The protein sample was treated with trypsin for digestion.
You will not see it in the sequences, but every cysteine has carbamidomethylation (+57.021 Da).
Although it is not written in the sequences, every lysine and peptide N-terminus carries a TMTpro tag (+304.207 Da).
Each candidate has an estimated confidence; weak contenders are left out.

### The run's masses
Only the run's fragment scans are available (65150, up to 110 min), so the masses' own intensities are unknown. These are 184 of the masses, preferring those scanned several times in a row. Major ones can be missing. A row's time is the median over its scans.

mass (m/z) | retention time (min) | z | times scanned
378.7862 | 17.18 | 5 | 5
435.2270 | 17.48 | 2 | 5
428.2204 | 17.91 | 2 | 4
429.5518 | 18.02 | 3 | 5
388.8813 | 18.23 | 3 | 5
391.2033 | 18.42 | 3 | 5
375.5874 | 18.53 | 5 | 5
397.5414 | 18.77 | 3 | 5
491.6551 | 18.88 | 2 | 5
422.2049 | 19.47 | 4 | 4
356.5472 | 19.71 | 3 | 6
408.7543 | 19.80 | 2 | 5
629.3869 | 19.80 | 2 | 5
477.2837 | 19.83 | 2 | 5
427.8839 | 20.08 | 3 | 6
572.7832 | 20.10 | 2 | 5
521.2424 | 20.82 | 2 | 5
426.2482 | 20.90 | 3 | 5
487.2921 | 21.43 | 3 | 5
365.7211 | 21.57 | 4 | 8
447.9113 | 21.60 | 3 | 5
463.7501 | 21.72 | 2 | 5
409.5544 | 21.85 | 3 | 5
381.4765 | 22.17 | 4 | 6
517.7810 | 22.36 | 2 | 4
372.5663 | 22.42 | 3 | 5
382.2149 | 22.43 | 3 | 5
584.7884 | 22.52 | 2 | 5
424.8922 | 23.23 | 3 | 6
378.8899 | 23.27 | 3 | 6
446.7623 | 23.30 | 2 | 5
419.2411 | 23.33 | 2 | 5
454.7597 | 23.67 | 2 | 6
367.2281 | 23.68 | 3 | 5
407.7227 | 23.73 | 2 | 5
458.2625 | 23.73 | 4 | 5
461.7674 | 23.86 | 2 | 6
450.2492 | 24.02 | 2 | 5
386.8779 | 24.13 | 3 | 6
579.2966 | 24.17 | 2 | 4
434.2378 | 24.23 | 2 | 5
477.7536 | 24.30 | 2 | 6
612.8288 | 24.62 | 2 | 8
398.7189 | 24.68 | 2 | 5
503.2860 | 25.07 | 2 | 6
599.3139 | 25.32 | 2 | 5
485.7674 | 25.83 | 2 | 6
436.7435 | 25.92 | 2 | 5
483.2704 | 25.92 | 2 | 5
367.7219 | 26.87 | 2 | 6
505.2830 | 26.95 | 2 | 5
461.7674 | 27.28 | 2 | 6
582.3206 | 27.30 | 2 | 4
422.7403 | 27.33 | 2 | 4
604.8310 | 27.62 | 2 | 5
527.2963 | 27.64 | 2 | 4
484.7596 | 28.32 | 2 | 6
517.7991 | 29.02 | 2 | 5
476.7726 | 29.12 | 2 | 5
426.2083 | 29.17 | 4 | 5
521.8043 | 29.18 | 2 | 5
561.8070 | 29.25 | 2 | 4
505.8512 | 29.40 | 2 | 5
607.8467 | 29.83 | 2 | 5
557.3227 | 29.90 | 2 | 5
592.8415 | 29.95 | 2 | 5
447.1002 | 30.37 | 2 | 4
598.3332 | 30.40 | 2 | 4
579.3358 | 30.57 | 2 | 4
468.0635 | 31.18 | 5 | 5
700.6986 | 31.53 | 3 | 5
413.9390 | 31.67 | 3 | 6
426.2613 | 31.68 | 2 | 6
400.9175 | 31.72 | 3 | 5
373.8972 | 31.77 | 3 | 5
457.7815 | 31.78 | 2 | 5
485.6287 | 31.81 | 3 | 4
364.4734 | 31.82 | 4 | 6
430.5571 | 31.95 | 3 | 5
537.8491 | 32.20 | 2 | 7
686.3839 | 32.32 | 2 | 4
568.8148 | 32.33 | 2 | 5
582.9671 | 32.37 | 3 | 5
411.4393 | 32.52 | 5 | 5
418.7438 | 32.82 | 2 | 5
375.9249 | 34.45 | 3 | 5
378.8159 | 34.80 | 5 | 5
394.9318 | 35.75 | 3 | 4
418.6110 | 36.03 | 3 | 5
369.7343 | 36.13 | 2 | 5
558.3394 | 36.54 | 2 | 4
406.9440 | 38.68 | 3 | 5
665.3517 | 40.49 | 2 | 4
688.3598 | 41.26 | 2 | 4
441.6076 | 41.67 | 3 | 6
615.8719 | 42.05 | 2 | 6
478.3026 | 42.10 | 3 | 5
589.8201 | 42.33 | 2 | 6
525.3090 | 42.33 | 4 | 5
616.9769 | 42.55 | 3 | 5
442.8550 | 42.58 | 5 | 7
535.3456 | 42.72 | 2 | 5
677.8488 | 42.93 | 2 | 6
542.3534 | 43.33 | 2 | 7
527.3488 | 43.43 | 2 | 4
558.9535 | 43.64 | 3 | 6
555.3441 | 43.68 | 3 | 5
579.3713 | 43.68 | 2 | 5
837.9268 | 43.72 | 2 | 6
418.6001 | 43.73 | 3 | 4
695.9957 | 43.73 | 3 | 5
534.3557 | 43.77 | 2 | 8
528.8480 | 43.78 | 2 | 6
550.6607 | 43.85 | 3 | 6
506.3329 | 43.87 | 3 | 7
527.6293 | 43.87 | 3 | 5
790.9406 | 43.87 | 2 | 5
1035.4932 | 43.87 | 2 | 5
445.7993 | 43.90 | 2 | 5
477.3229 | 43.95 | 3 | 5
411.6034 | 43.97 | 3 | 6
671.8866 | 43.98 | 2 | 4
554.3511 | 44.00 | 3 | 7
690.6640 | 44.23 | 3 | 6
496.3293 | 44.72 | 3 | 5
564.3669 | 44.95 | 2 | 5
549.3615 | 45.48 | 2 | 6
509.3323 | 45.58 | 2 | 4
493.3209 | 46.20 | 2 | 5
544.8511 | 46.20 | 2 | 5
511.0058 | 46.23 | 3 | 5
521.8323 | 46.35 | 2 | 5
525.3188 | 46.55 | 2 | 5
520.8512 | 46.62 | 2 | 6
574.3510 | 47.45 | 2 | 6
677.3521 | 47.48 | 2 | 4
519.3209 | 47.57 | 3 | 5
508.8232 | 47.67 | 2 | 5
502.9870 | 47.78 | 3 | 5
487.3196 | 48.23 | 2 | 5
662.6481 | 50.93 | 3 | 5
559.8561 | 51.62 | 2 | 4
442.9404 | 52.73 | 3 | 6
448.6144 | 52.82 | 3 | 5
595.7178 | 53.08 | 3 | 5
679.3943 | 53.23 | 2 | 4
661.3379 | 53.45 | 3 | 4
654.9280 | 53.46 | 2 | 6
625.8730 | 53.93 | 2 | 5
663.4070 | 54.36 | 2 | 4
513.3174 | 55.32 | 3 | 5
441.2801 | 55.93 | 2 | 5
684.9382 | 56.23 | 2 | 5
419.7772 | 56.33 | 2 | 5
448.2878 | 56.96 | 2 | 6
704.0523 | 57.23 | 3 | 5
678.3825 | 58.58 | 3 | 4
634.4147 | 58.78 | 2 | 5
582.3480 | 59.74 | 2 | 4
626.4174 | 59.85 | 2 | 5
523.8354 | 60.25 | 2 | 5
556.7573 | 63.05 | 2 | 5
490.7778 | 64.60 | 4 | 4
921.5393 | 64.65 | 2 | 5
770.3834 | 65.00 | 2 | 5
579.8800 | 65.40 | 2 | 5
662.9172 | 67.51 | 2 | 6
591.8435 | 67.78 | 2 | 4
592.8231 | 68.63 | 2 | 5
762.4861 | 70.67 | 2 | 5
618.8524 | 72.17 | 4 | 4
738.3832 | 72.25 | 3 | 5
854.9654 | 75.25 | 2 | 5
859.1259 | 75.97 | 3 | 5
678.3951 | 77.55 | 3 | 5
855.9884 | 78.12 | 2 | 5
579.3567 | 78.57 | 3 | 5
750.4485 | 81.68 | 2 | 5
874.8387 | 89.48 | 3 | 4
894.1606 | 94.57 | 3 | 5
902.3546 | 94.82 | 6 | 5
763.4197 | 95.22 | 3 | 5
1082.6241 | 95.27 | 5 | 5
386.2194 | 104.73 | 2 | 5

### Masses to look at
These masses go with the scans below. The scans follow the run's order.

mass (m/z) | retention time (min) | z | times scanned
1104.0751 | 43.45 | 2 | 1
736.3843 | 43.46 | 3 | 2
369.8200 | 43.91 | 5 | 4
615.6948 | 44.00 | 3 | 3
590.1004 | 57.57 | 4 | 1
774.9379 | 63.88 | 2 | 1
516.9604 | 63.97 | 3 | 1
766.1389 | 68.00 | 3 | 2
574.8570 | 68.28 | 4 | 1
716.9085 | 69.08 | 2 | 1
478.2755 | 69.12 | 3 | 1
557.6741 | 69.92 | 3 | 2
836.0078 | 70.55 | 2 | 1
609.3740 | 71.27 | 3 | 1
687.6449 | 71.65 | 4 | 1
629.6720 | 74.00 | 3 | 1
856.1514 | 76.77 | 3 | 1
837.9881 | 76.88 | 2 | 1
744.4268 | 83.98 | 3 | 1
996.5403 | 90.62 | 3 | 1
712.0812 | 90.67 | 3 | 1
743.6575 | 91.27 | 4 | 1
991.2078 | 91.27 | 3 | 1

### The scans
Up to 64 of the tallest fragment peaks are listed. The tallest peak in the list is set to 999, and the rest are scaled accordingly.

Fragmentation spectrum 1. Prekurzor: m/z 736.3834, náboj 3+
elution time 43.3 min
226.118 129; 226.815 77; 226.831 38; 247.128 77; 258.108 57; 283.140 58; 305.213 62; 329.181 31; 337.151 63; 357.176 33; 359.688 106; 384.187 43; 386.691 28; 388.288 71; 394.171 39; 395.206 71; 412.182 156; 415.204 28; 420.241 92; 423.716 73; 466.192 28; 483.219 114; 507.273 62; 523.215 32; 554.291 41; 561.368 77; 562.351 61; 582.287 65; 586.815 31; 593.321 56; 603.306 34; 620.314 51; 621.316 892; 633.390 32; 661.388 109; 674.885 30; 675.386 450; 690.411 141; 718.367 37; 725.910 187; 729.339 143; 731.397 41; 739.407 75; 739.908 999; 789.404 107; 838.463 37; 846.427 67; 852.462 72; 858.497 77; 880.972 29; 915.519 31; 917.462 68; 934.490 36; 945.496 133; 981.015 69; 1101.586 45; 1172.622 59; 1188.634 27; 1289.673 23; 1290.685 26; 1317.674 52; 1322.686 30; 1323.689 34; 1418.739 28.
Ranked matches:
1. DSNPAGAKEPQGEAVE [firm, 99%]
Matched peaks: 247.128 = y2, 729.339 = y7, 1290.685 = y9, 1418.739 = y11, 420.241 = b1, 507.273 = b2, 621.316 = b3, 718.367 = b4, 789.404 = b5, 846.427 = b6, 917.462 = b7, 675.386 = b8++, 739.908 = b9++, 852.462 = b11++, 880.972 = b12++, 945.496 = b13++, 981.015 = b14++, 603.306 = b3-H2O, 731.397 = b9-NH3++, 593.321 = a3, 226.118 = internal PQ, 258.108 = internal GEA, 283.140 = internal NPA, 357.176 = internal GEAV, 412.182 = internal EPQG, 483.219 = internal PQGEA, 561.368 = internal GAK, 562.351 = internal KE, 582.287 = internal PQGEAV, 633.390 = internal AKE, 690.411 = internal GAKE, 858.497 = internal PAGAKE, 305.213 = intact tag

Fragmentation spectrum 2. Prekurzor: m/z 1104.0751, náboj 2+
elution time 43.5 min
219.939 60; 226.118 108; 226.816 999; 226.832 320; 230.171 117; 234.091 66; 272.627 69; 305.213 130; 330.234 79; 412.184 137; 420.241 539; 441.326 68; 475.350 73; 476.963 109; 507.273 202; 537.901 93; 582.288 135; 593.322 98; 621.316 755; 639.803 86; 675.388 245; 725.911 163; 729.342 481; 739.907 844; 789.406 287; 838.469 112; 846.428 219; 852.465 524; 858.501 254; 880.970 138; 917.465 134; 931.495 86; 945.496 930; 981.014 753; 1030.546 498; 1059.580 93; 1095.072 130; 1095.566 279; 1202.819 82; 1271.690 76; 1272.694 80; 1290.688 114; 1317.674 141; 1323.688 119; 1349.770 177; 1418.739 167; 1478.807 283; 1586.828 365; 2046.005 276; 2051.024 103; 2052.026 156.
Same neutral mass as scan 1, at another charge and at about the same time. Recurring here: that scan's b9++, b11++, b12++, b13++, b14++, y7, y9 and y11.
Ranked matches:
1. DSNPAGAKEPQGEAVE [firm, 99%]
Matched peaks: 729.342 = y7, 1290.688 = y9, 1418.739 = y11, 1586.828 = y13, 420.241 = b1, 507.273 = b2, 621.316 = b3, 789.406 = b5, 846.428 = b6, 917.465 = b7, 1349.770 = b8, 675.388 = b8++, 1478.807 = b9, 739.907 = b9++, 852.465 = b11++, 880.970 = b12++, 945.496 = b13++, 981.014 = b14++, 1030.546 = b15++, 593.322 = a3, 1095.072 = prec-H2O++, 1095.566 = prec-NH3++, 226.118 = internal PQ, 412.184 = internal EPQG, 582.288 = internal PQGEAV, 858.501 = internal PAGAKE, 305.213 = intact tag

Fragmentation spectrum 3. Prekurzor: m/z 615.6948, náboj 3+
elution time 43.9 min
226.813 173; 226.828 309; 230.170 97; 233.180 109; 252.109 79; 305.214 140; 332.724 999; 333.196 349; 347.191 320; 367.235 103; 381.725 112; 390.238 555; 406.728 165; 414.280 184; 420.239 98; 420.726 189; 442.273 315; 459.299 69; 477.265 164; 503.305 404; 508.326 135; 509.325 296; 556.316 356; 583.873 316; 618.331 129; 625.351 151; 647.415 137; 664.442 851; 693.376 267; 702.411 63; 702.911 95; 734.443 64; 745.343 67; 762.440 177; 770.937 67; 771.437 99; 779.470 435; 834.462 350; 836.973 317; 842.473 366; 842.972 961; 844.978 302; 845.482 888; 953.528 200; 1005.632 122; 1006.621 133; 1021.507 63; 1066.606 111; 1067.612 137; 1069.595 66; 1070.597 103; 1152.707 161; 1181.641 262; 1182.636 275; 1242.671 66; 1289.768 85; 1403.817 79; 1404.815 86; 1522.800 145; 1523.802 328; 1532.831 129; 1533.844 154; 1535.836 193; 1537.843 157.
Ranked matches:
1. HNHFLLN(deam)GKR [firm, 99%]
Matched peaks: 664.442 = y3, 332.724 = y3++, 779.470 = y4, 390.238 = y4++, 1005.632 = y6, 1152.707 = y7, 1289.768 = y8, 1403.817 = y9, 702.411 = y9++, 442.273 = b1, 556.316 = b2, 693.376 = b3, 347.191 = b3++, 420.726 = b4++, 953.528 = b5, 477.265 = b5++, 1066.606 = b6, 1181.641 = b7, 647.415 = y3-NH3, 762.440 = y4-NH3, 381.725 = y4-NH3++, 414.280 = a1, 252.109 = internal NH, 305.214 = intact tag, 702.911 = y9++ iso1, 1067.612 = b6 iso1, 1182.636 = b7 iso1, 1404.815 = y9 iso1

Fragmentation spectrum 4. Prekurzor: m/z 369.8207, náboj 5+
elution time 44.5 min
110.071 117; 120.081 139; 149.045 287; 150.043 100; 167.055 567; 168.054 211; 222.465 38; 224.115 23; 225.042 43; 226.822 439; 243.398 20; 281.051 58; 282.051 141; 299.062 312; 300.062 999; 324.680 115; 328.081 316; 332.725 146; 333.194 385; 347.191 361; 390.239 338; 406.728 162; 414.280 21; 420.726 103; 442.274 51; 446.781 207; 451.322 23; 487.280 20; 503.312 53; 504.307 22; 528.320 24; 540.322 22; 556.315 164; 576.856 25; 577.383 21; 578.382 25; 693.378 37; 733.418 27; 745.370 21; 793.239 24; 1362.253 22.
Same neutral mass as scan 3, in a different charge state. Shared peaks include that scan's b1, b2, b3, b3++, b4++, y3++ and y4++.
Ranked matches:
1. HNHFLLN(deam)GKR [firm, 98%]
Matched peaks: 332.725 = y3++, 390.239 = y4++, 446.781 = y5++, 576.856 = y7++, 442.274 = b1, 556.315 = b2, 693.378 = b3, 347.191 = b3++, 420.726 = b4++, 414.280 = a1, 528.320 = a2, 110.071 = imm(H), 120.081 = imm(F)

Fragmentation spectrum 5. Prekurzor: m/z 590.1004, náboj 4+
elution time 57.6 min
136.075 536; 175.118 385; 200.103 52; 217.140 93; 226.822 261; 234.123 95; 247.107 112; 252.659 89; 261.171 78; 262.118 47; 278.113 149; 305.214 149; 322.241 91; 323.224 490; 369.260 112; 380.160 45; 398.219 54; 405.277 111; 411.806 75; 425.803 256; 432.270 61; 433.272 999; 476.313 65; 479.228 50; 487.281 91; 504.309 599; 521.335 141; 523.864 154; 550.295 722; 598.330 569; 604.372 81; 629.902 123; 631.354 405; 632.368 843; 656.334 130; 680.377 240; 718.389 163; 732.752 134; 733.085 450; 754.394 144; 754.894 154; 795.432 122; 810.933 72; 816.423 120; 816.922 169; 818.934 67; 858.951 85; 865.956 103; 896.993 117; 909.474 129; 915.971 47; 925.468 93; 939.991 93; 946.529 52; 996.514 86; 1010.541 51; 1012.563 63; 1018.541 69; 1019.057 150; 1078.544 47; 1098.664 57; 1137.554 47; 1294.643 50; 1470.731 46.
Ranked matches:
1. KLPVPDSPGLRPTTDR [good, 90%]
Matched peaks: 175.118 = y1, 550.295 = y10++, 656.334 = y12++, 754.394 = y14++, 810.933 = y15++, 369.260 = b1++, 425.803 = b2++, 523.864 = b4++, 629.902 = b6++, 1294.643 = y12-NH3, 305.214 = intact tag, 754.894 = y14++ iso1

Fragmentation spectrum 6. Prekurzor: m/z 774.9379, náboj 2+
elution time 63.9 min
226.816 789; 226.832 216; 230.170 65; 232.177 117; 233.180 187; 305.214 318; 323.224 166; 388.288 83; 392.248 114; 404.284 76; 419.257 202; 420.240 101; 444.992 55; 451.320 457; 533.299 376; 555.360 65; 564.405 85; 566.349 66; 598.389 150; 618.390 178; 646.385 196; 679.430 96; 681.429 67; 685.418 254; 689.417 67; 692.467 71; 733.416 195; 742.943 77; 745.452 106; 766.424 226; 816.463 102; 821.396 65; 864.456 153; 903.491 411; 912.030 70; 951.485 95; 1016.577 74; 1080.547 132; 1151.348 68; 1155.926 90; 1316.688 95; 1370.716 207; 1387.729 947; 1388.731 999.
Ranked matches:
1. NNISMSFK [firm, 99%]
Matched peaks: 451.320 = y1, 598.389 = y2, 685.418 = y3, 816.463 = y4, 903.491 = y5, 1016.577 = y6, 419.257 = b1, 533.299 = b2, 646.385 = b3, 733.416 = b4, 864.456 = b5, 951.485 = b6, 1080.547 = b7-H2O, 618.390 = a3, 766.424 = prec-NH3++, 305.214 = intact tag

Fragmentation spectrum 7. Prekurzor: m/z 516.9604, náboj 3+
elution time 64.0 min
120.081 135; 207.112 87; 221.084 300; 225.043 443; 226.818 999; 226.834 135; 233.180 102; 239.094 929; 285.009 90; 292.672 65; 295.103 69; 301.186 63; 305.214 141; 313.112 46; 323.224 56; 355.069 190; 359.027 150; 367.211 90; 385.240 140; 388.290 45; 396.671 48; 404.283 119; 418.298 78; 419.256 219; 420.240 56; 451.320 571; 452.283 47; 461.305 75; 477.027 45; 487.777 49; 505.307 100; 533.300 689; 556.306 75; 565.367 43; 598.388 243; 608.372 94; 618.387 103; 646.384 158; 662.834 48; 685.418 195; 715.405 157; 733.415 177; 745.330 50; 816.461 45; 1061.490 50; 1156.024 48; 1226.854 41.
The same neutral mass as scan 6, in a different charge state and at about the same time. The peaks in common include that scan's b1, b2, b3, b4, y1, y2, y3 and y4.
Ranked matches:
1. NNISMSFK [firm, 99%]
Matched peaks: 451.320 = y1, 598.388 = y2, 685.418 = y3, 816.461 = y4, 419.256 = b1, 533.300 = b2, 646.384 = b3, 733.415 = b4, 715.405 = b4-H2O, 505.307 = a2, 618.387 = a3, 120.081 = imm(F), 305.214 = intact tag

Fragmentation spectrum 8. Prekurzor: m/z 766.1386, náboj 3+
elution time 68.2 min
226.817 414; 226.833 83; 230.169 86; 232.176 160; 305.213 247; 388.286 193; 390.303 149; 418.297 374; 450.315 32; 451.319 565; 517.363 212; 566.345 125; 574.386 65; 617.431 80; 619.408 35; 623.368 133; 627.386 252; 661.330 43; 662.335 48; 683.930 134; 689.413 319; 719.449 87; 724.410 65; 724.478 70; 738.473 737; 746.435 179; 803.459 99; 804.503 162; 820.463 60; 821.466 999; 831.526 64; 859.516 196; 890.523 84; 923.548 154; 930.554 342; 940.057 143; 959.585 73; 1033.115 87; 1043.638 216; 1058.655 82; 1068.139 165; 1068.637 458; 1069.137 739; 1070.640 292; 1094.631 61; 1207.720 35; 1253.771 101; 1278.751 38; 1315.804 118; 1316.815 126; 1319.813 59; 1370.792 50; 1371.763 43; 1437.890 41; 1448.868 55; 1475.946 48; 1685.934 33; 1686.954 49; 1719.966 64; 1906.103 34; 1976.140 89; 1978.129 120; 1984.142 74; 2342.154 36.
Ranked matches:
1. IVGDGIAIKPTGN(deam)K [firm, 99%]
Matched peaks: 451.319 = y1, 566.345 = y2, 623.368 = y3, 724.410 = y4, 821.466 = y5, 1253.771 = y6, 627.386 = y6++, 683.930 = y7++, 1437.890 = y8, 719.449 = y8++, 804.503 = y10++, 890.523 = y12++, 940.057 = y13++, 418.297 = b1, 517.363 = b2, 574.386 = b3, 689.413 = b4, 746.435 = b5, 859.516 = b6, 930.554 = b7, 1043.638 = b8, 1475.946 = b9, 738.473 = b9++, 923.548 = b13++, 803.459 = y5-H2O, 390.303 = a1, 831.526 = a6, 617.431 = internal AIK, 305.213 = intact tag

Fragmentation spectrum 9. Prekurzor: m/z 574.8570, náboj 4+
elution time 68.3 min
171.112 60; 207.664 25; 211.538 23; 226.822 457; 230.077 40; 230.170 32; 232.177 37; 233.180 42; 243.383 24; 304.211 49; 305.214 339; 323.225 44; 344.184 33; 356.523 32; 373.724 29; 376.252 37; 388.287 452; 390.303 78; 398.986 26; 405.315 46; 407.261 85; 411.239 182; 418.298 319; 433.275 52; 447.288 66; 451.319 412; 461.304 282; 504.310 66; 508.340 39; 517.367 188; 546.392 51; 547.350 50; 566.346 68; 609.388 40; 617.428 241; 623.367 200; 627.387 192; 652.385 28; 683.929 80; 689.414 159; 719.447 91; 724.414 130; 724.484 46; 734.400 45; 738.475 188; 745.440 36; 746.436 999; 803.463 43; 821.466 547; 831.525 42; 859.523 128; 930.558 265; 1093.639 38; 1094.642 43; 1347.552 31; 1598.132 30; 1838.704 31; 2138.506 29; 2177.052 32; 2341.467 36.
The same neutral mass as scan 8, in a different charge state and at about the same time. Recurring here: that scan's y1, y2, y3, y4, y5, y6++, y7++ and y8++.
Ranked matches:
1. IVGDGIAIKPTGN(deam)K [firm, 99%]
Matched peaks: 451.319 = y1, 566.346 = y2, 623.367 = y3, 724.414 = y4, 821.466 = y5, 411.239 = y5++, 627.387 = y6++, 683.929 = y7++, 719.447 = y8++, 418.298 = b1, 517.367 = b2, 689.414 = b4, 746.436 = b5, 859.523 = b6, 930.558 = b7, 738.475 = b9++, 803.463 = y5-H2O, 390.303 = a1, 546.392 = a3, 831.525 = a6, 171.112 = internal GI, 230.077 = internal GDG, 617.428 = internal AIK, 305.214 = intact tag

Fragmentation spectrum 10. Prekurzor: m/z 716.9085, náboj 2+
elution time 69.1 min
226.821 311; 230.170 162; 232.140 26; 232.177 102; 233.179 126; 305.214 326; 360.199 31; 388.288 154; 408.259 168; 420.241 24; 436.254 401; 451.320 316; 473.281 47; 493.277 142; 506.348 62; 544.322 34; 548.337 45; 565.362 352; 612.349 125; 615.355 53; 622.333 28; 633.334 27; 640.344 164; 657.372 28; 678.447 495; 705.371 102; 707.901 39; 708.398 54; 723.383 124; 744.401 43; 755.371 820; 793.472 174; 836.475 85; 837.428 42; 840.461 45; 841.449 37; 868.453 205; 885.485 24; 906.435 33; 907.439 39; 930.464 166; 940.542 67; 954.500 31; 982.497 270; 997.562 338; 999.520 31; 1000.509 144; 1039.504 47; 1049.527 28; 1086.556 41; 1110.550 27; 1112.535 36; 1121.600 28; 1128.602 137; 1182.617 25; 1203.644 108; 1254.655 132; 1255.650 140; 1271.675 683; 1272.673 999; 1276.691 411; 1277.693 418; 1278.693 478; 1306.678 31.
Ranked matches:
1. MGFDLNK [firm, 99%]
Matched peaks: 451.320 = y1, 565.362 = y2, 678.447 = y3, 793.472 = y4, 940.542 = y5, 997.562 = y6, 436.254 = b1, 493.277 = b2, 640.344 = b3, 755.371 = b4, 868.453 = b5, 982.497 = b6, 548.337 = y2-NH3, 622.333 = b3-H2O, 408.259 = a1, 612.349 = a3, 840.461 = a5, 954.500 = a6, 707.901 = prec-H2O++, 708.398 = prec-NH3++, 305.214 = intact tag
Probable co-eluting peptide: DTTTIIDGVGEEAAIQGR (3+, m/z 717.38): 232.140 = y2, 360.199 = y3, 473.281 = y4, 544.322 = y5, 615.355 = y6, 723.383 = b4, 744.401 = y7, 930.464 = y9, 1086.556 = y11, 1121.600 = b8, 1277.693 = b10

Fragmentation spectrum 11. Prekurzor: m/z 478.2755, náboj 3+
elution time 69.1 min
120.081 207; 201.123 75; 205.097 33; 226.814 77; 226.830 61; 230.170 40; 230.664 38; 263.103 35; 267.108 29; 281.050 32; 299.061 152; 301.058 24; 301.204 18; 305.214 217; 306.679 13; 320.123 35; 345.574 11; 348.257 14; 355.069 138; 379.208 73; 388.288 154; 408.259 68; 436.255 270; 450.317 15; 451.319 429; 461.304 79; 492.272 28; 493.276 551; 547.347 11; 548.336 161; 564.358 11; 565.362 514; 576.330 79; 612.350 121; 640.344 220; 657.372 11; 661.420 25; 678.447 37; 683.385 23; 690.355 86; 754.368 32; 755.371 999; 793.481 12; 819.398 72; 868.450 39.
Same neutral mass as scan 10, at another charge and at about the same time. Recurring here: scan 10's b2, b3, b4, b5, y1, y2, y3 and y4.
Ranked matches:
1. MGFDLNK [firm, 99%]
Matched peaks: 451.319 = y1, 565.362 = y2, 678.447 = y3, 793.481 = y4, 436.255 = b1, 493.276 = b2, 640.344 = b3, 755.371 = b4, 868.450 = b5, 547.347 = y2-H2O, 548.336 = y2-NH3, 661.420 = y3-NH3, 408.259 = a1, 612.350 = a3, 205.097 = internal GF, 263.103 = internal FD, 320.123 = internal GFD, 120.081 = imm(F), 305.214 = intact tag

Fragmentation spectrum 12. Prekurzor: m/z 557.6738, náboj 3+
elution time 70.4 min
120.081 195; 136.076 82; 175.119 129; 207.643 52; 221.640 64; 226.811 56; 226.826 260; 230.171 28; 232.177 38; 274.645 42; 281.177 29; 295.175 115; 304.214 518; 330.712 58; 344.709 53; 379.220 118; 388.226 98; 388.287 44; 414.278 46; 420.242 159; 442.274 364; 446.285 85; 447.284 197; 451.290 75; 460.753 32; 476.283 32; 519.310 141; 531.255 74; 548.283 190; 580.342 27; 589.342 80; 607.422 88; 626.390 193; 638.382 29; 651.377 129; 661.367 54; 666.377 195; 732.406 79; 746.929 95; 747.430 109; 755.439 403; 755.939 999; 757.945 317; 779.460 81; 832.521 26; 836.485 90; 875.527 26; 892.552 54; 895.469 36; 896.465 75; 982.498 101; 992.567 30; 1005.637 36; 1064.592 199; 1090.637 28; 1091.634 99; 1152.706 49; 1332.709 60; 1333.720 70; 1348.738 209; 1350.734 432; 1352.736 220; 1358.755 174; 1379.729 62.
Ranked matches:
1. DVFLGLDKR [firm, 99%]
Matched peaks: 175.119 = y1, 607.422 = y2, 304.214 = y2++, 892.552 = y5, 1005.637 = y6, 1152.706 = y7, 626.390 = y8++, 420.242 = b1, 519.310 = b2, 666.377 = b3, 779.460 = b4, 836.485 = b5, 1064.592 = b7, 875.527 = y5-NH3, 638.382 = a3, 120.081 = imm(F)
Probable co-eluting peptide: HFVSYAIPFER (3+, m/z 557.30): 548.283 = y4, 589.342 = b2, 661.367 = y5, 732.406 = y6, 895.469 = y7, 982.498 = y8

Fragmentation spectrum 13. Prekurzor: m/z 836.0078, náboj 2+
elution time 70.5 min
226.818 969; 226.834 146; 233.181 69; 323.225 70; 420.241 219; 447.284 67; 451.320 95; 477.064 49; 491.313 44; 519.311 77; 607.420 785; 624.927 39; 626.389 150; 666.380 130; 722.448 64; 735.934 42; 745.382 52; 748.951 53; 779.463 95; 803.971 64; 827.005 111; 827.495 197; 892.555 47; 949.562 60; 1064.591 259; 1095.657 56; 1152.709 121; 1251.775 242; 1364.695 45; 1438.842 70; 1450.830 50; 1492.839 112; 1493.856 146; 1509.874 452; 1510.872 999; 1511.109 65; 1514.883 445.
The same neutral mass as scan 12, in a different charge state and at about the same time. Shared peaks include scan 12's b2, b3, b4, b7, y2, y5, y7 and y8++.
Ranked matches:
1. DVFLGLDKR [firm, 99%]
Matched peaks: 607.420 = y2, 722.448 = y3, 892.555 = y5, 1152.709 = y7, 1251.775 = y8, 626.389 = y8++, 420.241 = b1, 519.311 = b2, 666.380 = b3, 779.463 = b4, 949.562 = b6, 1064.591 = b7, 748.951 = b8++, 491.313 = a2, 827.005 = prec-H2O++, 827.495 = prec-NH3++

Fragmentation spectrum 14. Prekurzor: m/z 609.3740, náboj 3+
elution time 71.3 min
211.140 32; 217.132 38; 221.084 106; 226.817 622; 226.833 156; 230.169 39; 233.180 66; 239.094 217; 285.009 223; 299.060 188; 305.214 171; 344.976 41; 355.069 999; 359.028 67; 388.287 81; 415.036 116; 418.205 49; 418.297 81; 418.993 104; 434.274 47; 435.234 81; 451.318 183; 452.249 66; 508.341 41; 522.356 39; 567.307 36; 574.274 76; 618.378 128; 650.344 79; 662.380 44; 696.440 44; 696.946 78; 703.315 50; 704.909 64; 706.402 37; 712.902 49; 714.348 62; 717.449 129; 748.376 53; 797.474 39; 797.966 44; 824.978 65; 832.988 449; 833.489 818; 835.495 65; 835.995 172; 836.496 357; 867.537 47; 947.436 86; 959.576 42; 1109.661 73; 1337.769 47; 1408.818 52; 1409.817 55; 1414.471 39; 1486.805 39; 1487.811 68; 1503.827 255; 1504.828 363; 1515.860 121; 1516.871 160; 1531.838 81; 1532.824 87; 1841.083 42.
Ranked matches:
1. LAEVLEKPYR [good, 90%]
Matched peaks: 435.234 = y3, 867.537 = y4, 434.274 = y4++, 1109.661 = y6, 1337.769 = y8, 1408.818 = y9, 704.909 = y9++, 418.297 = b1, 618.378 = b3, 717.449 = b4, 959.576 = b6, 696.440 = b7++, 418.205 = y3-NH3, 305.214 = intact tag, 1409.817 = y9 iso1

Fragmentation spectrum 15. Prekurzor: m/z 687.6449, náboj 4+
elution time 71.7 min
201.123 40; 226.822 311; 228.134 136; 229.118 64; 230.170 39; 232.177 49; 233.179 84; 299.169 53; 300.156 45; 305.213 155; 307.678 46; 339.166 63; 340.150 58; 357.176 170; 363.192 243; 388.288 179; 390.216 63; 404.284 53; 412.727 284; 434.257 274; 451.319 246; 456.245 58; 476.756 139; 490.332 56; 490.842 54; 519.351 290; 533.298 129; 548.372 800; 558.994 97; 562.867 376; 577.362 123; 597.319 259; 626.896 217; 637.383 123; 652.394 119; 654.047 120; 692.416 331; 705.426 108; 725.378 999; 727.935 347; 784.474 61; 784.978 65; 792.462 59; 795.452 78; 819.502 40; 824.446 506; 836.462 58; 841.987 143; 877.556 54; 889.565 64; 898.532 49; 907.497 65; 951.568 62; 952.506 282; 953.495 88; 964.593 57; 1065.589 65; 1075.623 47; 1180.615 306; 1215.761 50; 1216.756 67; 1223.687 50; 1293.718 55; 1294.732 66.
Ranked matches:
1. EYQVQLDIAMQSGKPK [firm, 99%]
Matched peaks: 451.319 = y1, 548.372 = y2, 490.842 = y3++, 519.351 = y4++, 562.867 = y5++, 626.896 = y6++, 692.416 = y7++, 727.935 = y8++, 784.474 = y9++, 841.987 = y10++, 898.532 = y11++, 434.257 = b1, 597.319 = b2, 725.378 = b3, 824.446 = b4, 952.506 = b5, 1065.589 = b6, 1180.615 = b7, 201.123 = internal LD-CO, 228.134 = internal QV, 229.118 = internal LD, 300.156 = internal DIA, 357.176 = internal QLD, 456.245 = internal VQLD, 490.332 = internal GK, 577.362 = internal SGK, 305.213 = intact tag, 784.978 = y9++ iso1

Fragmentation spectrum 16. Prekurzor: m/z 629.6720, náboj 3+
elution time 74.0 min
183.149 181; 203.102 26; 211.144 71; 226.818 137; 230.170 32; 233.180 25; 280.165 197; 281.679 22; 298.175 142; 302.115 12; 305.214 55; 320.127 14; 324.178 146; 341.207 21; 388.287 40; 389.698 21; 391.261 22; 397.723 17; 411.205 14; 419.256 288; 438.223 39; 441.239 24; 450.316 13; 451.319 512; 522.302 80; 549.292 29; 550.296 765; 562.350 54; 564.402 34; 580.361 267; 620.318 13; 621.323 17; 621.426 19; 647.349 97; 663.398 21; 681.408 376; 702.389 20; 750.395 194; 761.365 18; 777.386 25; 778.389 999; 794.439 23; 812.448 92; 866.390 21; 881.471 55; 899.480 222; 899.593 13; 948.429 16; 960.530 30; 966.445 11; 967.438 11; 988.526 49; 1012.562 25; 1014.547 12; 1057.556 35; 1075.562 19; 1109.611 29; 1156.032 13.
Ranked matches:
1. NMPMPISMTEK [firm, 99%]
Matched peaks: 451.319 = y1, 580.361 = y2, 681.408 = y3, 341.207 = y3++, 812.448 = y4, 899.480 = y5, 1012.562 = y6, 1109.611 = y7, 419.256 = b1, 550.296 = b2, 647.349 = b3, 778.389 = b4, 988.526 = b6, 1075.562 = b7, 562.350 = y2-H2O, 281.679 = y2-H2O++, 663.398 = y3-H2O, 794.439 = y4-H2O, 397.723 = y4-H2O++, 881.471 = y5-H2O, 441.239 = y5-H2O++, 761.365 = b4-NH3, 1057.556 = b7-H2O, 391.261 = a1, 522.302 = a2, 750.395 = a4, 960.530 = a6, 183.149 = internal PI-CO, 211.144 = internal PI, 280.165 = internal PIS-H2O, 298.175 = internal PIS, 302.115 = internal SMT-H2O, 320.127 = internal SMT, 305.214 = intact tag

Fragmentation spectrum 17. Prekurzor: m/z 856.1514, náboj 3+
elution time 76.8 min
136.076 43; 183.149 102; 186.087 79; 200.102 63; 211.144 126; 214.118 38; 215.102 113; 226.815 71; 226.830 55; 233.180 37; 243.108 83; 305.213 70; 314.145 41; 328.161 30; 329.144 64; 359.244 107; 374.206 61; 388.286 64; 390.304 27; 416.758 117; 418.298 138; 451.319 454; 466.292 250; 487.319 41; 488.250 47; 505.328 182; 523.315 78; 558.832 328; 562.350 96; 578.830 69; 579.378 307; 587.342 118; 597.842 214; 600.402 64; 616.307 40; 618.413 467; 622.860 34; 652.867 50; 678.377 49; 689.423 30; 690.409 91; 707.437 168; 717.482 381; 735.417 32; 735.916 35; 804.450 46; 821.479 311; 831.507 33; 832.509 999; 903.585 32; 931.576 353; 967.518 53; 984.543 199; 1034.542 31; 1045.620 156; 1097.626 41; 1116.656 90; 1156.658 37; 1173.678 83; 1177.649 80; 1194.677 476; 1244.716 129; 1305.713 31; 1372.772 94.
Ranked matches:
1. LSIVDVNAGAQPLYNQQK [firm, 99%]
Matched peaks: 451.319 = y1, 579.378 = y2, 707.437 = y3, 821.479 = y4, 984.543 = y5, 1097.626 = y6, 1194.677 = y7, 597.842 = y7++, 418.298 = b1, 505.328 = b2, 618.413 = b3, 717.482 = b4, 832.509 = b5, 931.576 = b6, 1045.620 = b7, 1116.656 = b8, 1173.678 = b9, 1244.716 = b10, 1372.772 = b11, 562.350 = y2-NH3, 689.423 = y3-H2O, 690.409 = y3-NH3, 804.450 = y4-NH3, 967.518 = y5-NH3, 1177.649 = y7-NH3, 1305.713 = y8-NH3, 487.319 = b2-H2O, 600.402 = b3-H2O, 1156.658 = b9-NH3, 390.304 = a1, 903.585 = a6, 183.149 = internal PL-CO, 186.087 = internal NA, 200.102 = internal AQ, 211.144 = internal PL, 214.118 = internal VN, 215.102 = internal VD, 243.108 = internal NQ, 314.145 = internal NAGA, 328.161 = internal AGAQ, 329.144 = internal DVN, 374.206 = internal PLY, 488.250 = internal PLYN, 616.307 = internal PLYNQ, 136.076 = imm(Y), 305.213 = intact tag

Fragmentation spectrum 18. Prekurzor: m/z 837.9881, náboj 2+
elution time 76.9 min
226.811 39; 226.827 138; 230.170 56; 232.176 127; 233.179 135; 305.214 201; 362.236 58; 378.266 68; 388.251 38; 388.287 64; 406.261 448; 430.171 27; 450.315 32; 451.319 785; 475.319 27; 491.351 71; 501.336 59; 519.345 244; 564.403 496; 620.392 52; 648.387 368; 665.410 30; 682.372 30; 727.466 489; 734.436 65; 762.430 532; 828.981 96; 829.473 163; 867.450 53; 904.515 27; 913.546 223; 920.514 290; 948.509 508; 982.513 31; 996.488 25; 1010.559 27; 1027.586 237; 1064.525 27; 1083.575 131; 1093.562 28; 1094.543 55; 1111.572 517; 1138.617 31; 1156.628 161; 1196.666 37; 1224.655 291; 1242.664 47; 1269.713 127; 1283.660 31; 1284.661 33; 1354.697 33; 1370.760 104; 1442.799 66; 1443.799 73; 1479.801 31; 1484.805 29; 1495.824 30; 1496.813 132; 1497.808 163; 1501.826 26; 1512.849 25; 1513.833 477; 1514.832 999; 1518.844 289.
Ranked matches:
1. TIENWYLK [firm, 99%]
Matched peaks: 451.319 = y1, 564.403 = y2, 727.466 = y3, 913.546 = y4, 1027.586 = y5, 1156.628 = y6, 1269.713 = y7, 406.261 = b1, 519.345 = b2, 648.387 = b3, 762.430 = b4, 948.509 = b5, 1111.572 = b6, 1224.655 = b7, 1010.559 = y5-NH3, 1138.617 = y6-H2O, 501.336 = b2-H2O, 1093.562 = b6-H2O, 1094.543 = b6-NH3, 378.266 = a1, 491.351 = a2, 620.392 = a3, 734.436 = a4, 920.514 = a5, 1083.575 = a6, 1196.666 = a7, 828.981 = prec-H2O++, 829.473 = prec-NH3++, 430.171 = internal ENW, 305.214 = intact tag

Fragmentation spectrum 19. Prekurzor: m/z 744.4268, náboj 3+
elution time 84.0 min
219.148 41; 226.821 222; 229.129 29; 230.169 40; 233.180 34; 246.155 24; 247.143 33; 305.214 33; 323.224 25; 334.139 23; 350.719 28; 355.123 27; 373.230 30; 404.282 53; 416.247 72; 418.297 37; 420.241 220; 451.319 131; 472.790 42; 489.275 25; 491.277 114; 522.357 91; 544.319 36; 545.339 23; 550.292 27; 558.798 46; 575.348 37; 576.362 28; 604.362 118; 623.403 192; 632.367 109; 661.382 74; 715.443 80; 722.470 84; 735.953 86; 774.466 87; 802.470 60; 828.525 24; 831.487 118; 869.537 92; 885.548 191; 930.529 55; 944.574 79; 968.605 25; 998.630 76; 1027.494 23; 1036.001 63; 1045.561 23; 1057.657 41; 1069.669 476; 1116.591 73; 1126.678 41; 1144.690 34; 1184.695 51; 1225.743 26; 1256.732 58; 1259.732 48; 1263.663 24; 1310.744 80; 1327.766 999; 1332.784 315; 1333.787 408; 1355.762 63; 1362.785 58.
Ranked matches:
1. VGNGIGQN(deam)AFVFVTAK [good, 95%]
Matched peaks: 451.319 = y1, 522.357 = y2, 623.403 = y3, 722.470 = y4, 869.537 = y5, 968.605 = y6, 404.282 = b1, 575.348 = b3, 632.367 = b4, 802.470 = b6, 930.529 = b7, 1045.561 = b8, 1116.591 = b9, 1263.663 = b10, 305.214 = intact tag

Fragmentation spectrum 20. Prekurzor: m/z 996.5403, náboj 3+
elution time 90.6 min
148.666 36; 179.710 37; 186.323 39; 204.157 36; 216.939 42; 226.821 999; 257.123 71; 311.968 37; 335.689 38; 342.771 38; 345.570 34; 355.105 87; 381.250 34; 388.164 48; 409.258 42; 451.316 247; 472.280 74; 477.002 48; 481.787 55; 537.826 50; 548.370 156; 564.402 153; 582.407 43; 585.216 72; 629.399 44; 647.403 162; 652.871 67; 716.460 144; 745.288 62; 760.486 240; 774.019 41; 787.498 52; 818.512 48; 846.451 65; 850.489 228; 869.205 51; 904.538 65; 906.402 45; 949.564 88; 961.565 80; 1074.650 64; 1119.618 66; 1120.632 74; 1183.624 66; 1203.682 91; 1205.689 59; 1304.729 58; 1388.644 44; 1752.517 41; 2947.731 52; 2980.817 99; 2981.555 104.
Ranked matches:
1. GATLIGSGIETMQQISM(ox)VGNDLK [firm, 99%]
Matched peaks: 451.316 = y1, 564.402 = y2, 850.489 = y5, 949.564 = y6, 1183.624 = y8, 647.403 = b4, 760.486 = b5, 904.538 = b7, 961.565 = b8, 1074.650 = b9, 1203.682 = b10, 1304.729 = b11, 629.399 = b4-H2O, 388.164 = internal MQQ

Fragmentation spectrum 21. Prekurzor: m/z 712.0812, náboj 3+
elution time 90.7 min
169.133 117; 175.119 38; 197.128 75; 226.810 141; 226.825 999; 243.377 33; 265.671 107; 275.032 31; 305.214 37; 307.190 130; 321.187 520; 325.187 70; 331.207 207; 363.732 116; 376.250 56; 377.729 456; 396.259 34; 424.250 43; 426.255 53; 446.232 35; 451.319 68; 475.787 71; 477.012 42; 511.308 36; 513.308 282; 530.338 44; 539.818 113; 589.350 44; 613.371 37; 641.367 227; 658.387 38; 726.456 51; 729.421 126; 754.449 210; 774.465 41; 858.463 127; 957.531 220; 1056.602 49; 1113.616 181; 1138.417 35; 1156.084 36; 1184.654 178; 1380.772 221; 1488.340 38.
Ranked matches:
1. AHQLPVAGVVEAVIDGVR [firm, 99%]
Matched peaks: 175.119 = y1, 331.207 = y3, 446.232 = y4, 658.387 = y6, 729.421 = y7, 858.463 = y8, 957.531 = y9, 1056.602 = y10, 1113.616 = y11, 1184.654 = y12, 1380.772 = y14, 376.250 = b1, 513.308 = b2, 641.367 = b3, 321.187 = b3++, 754.449 = b4, 377.729 = b4++, 426.255 = b5++, 475.787 = b6++, 511.308 = b7++, 539.818 = b8++, 589.350 = b9++, 613.371 = a3, 726.456 = a4, 169.133 = internal PV-CO, 197.128 = internal PV, 325.187 = internal PVAG, 424.250 = internal PVAGV, 305.214 = intact tag

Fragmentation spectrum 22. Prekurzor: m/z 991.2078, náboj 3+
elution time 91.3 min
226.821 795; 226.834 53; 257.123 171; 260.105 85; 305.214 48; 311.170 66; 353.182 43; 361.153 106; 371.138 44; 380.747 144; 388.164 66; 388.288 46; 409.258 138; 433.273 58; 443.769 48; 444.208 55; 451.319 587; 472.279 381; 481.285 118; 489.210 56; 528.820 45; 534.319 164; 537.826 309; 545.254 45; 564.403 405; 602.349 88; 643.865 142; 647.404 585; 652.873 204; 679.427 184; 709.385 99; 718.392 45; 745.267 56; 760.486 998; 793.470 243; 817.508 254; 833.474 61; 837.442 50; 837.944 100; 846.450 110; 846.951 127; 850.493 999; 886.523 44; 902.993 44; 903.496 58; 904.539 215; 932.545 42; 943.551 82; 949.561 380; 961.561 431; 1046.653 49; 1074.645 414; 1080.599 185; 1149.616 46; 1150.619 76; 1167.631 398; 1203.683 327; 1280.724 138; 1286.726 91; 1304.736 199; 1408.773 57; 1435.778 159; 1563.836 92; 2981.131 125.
Against scan 20, this peptide measures about 16.00 Da lighter. The peaks in common include that scan's b8, b9, b10, b11, y1, y2, y5 and y6. Shifted by that mass: scan 20's y8 to 1167.631.
Ranked matches:
1. GATLIGSGIETMQQISMVGNDLK [firm, 99%]
Matched peaks: 451.319 = y1, 564.403 = y2, 679.427 = y3, 793.470 = y4, 850.493 = y5, 949.561 = y6, 1080.599 = y7, 1167.631 = y8, 1280.724 = y9, 1408.773 = y10, 433.273 = b2, 534.319 = b3, 647.404 = b4, 760.486 = b5, 817.508 = b6, 904.539 = b7, 961.561 = b8, 1074.645 = b9, 1203.683 = b10, 1304.736 = b11, 1435.778 = b12, 1563.836 = b13, 833.474 = y5-NH3, 1149.616 = y8-H2O, 886.523 = b7-H2O, 943.551 = b8-H2O, 1286.726 = b11-H2O, 1046.653 = a9, 257.123 = internal QQ, 260.105 = internal MQ, 361.153 = internal TMQ, 388.164 = internal MQQ, 489.210 = internal TMQQ, 305.214 = intact tag

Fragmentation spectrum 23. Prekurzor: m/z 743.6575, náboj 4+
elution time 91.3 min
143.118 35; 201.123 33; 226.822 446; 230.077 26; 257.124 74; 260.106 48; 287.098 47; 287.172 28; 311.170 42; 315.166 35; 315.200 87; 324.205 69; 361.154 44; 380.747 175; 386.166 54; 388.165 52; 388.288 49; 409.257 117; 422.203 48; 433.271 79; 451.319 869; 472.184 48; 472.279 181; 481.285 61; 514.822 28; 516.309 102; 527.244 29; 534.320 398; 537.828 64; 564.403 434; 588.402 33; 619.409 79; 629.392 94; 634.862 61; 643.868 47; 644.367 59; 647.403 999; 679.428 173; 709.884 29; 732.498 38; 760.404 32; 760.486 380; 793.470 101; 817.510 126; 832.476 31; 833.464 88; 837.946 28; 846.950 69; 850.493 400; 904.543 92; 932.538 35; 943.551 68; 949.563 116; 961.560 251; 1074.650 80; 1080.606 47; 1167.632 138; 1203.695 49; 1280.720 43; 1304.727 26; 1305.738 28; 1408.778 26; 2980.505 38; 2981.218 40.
The same neutral mass as scan 22, at another charge and at about the same time. Recurring here: that scan's y3, y4, y5, y6, y7, y8, y9 and y10.
Ranked matches:
1. GATLIGSGIETMQQISMVGNDLK [firm, 99%]
Matched peaks: 451.319 = y1, 564.403 = y2, 679.428 = y3, 793.470 = y4, 850.493 = y5, 949.563 = y6, 1080.606 = y7, 1167.632 = y8, 1280.720 = y9, 1408.778 = y10, 433.271 = b2, 534.320 = b3, 647.403 = b4, 760.486 = b5, 817.510 = b6, 904.543 = b7, 961.560 = b8, 1074.650 = b9, 1203.695 = b10, 1304.727 = b11, 832.476 = y5-H2O, 833.464 = y5-NH3, 932.538 = y6-NH3, 760.404 = y11-NH3++, 516.309 = b3-H2O, 629.392 = b4-H2O, 943.551 = b8-H2O, 619.409 = a4, 732.498 = a5, 201.123 = internal IS, 230.077 = internal ND, 257.124 = internal QQ, 260.106 = internal MQ, 287.098 = internal GND, 315.166 = internal IGSG, 361.154 = internal TMQ, 386.166 = internal VGND, 388.165 = internal MQQ, 1305.738 = b11 iso1

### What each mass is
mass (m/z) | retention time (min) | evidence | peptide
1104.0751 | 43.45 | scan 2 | DSNPAGAKEPQGEAVE
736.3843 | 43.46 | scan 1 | DSNPAGAKEPQGEAVE
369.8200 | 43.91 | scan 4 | HNHFLLN(deam)GKR
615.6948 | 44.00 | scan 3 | HNHFLLN(deam)GKR
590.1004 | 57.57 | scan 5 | KLPVPDSPGLRPTTDR
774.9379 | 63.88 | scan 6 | NNISMSFK
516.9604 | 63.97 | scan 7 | NNISMSFK
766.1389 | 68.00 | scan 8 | IVGDGIAIKPTGN(deam)K
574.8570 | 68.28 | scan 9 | IVGDGIAIKPTGN(deam)K
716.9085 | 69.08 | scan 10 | MGFDLNK
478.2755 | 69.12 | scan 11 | MGFDLNK
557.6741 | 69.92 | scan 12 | DVFLGLDKR
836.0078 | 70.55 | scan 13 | DVFLGLDKR
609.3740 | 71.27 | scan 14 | LAEVLEKPYR
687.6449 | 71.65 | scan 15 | EYQVQLDIAMQSGKPK
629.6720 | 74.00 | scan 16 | NMPMPISMTEK
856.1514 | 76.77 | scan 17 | LSIVDVNAGAQPLYNQQK
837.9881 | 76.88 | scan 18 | TIENWYLK
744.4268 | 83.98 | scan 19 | VGNGIGQN(deam)AFVFVTAK
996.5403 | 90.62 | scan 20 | GATLIGSGIETMQQISM(ox)VGNDLK
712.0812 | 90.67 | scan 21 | AHQLPVAGVVEAVIDGVR
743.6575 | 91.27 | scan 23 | GATLIGSGIETMQQISMVGNDLK
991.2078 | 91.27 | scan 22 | GATLIGSGIETMQQISMVGNDLK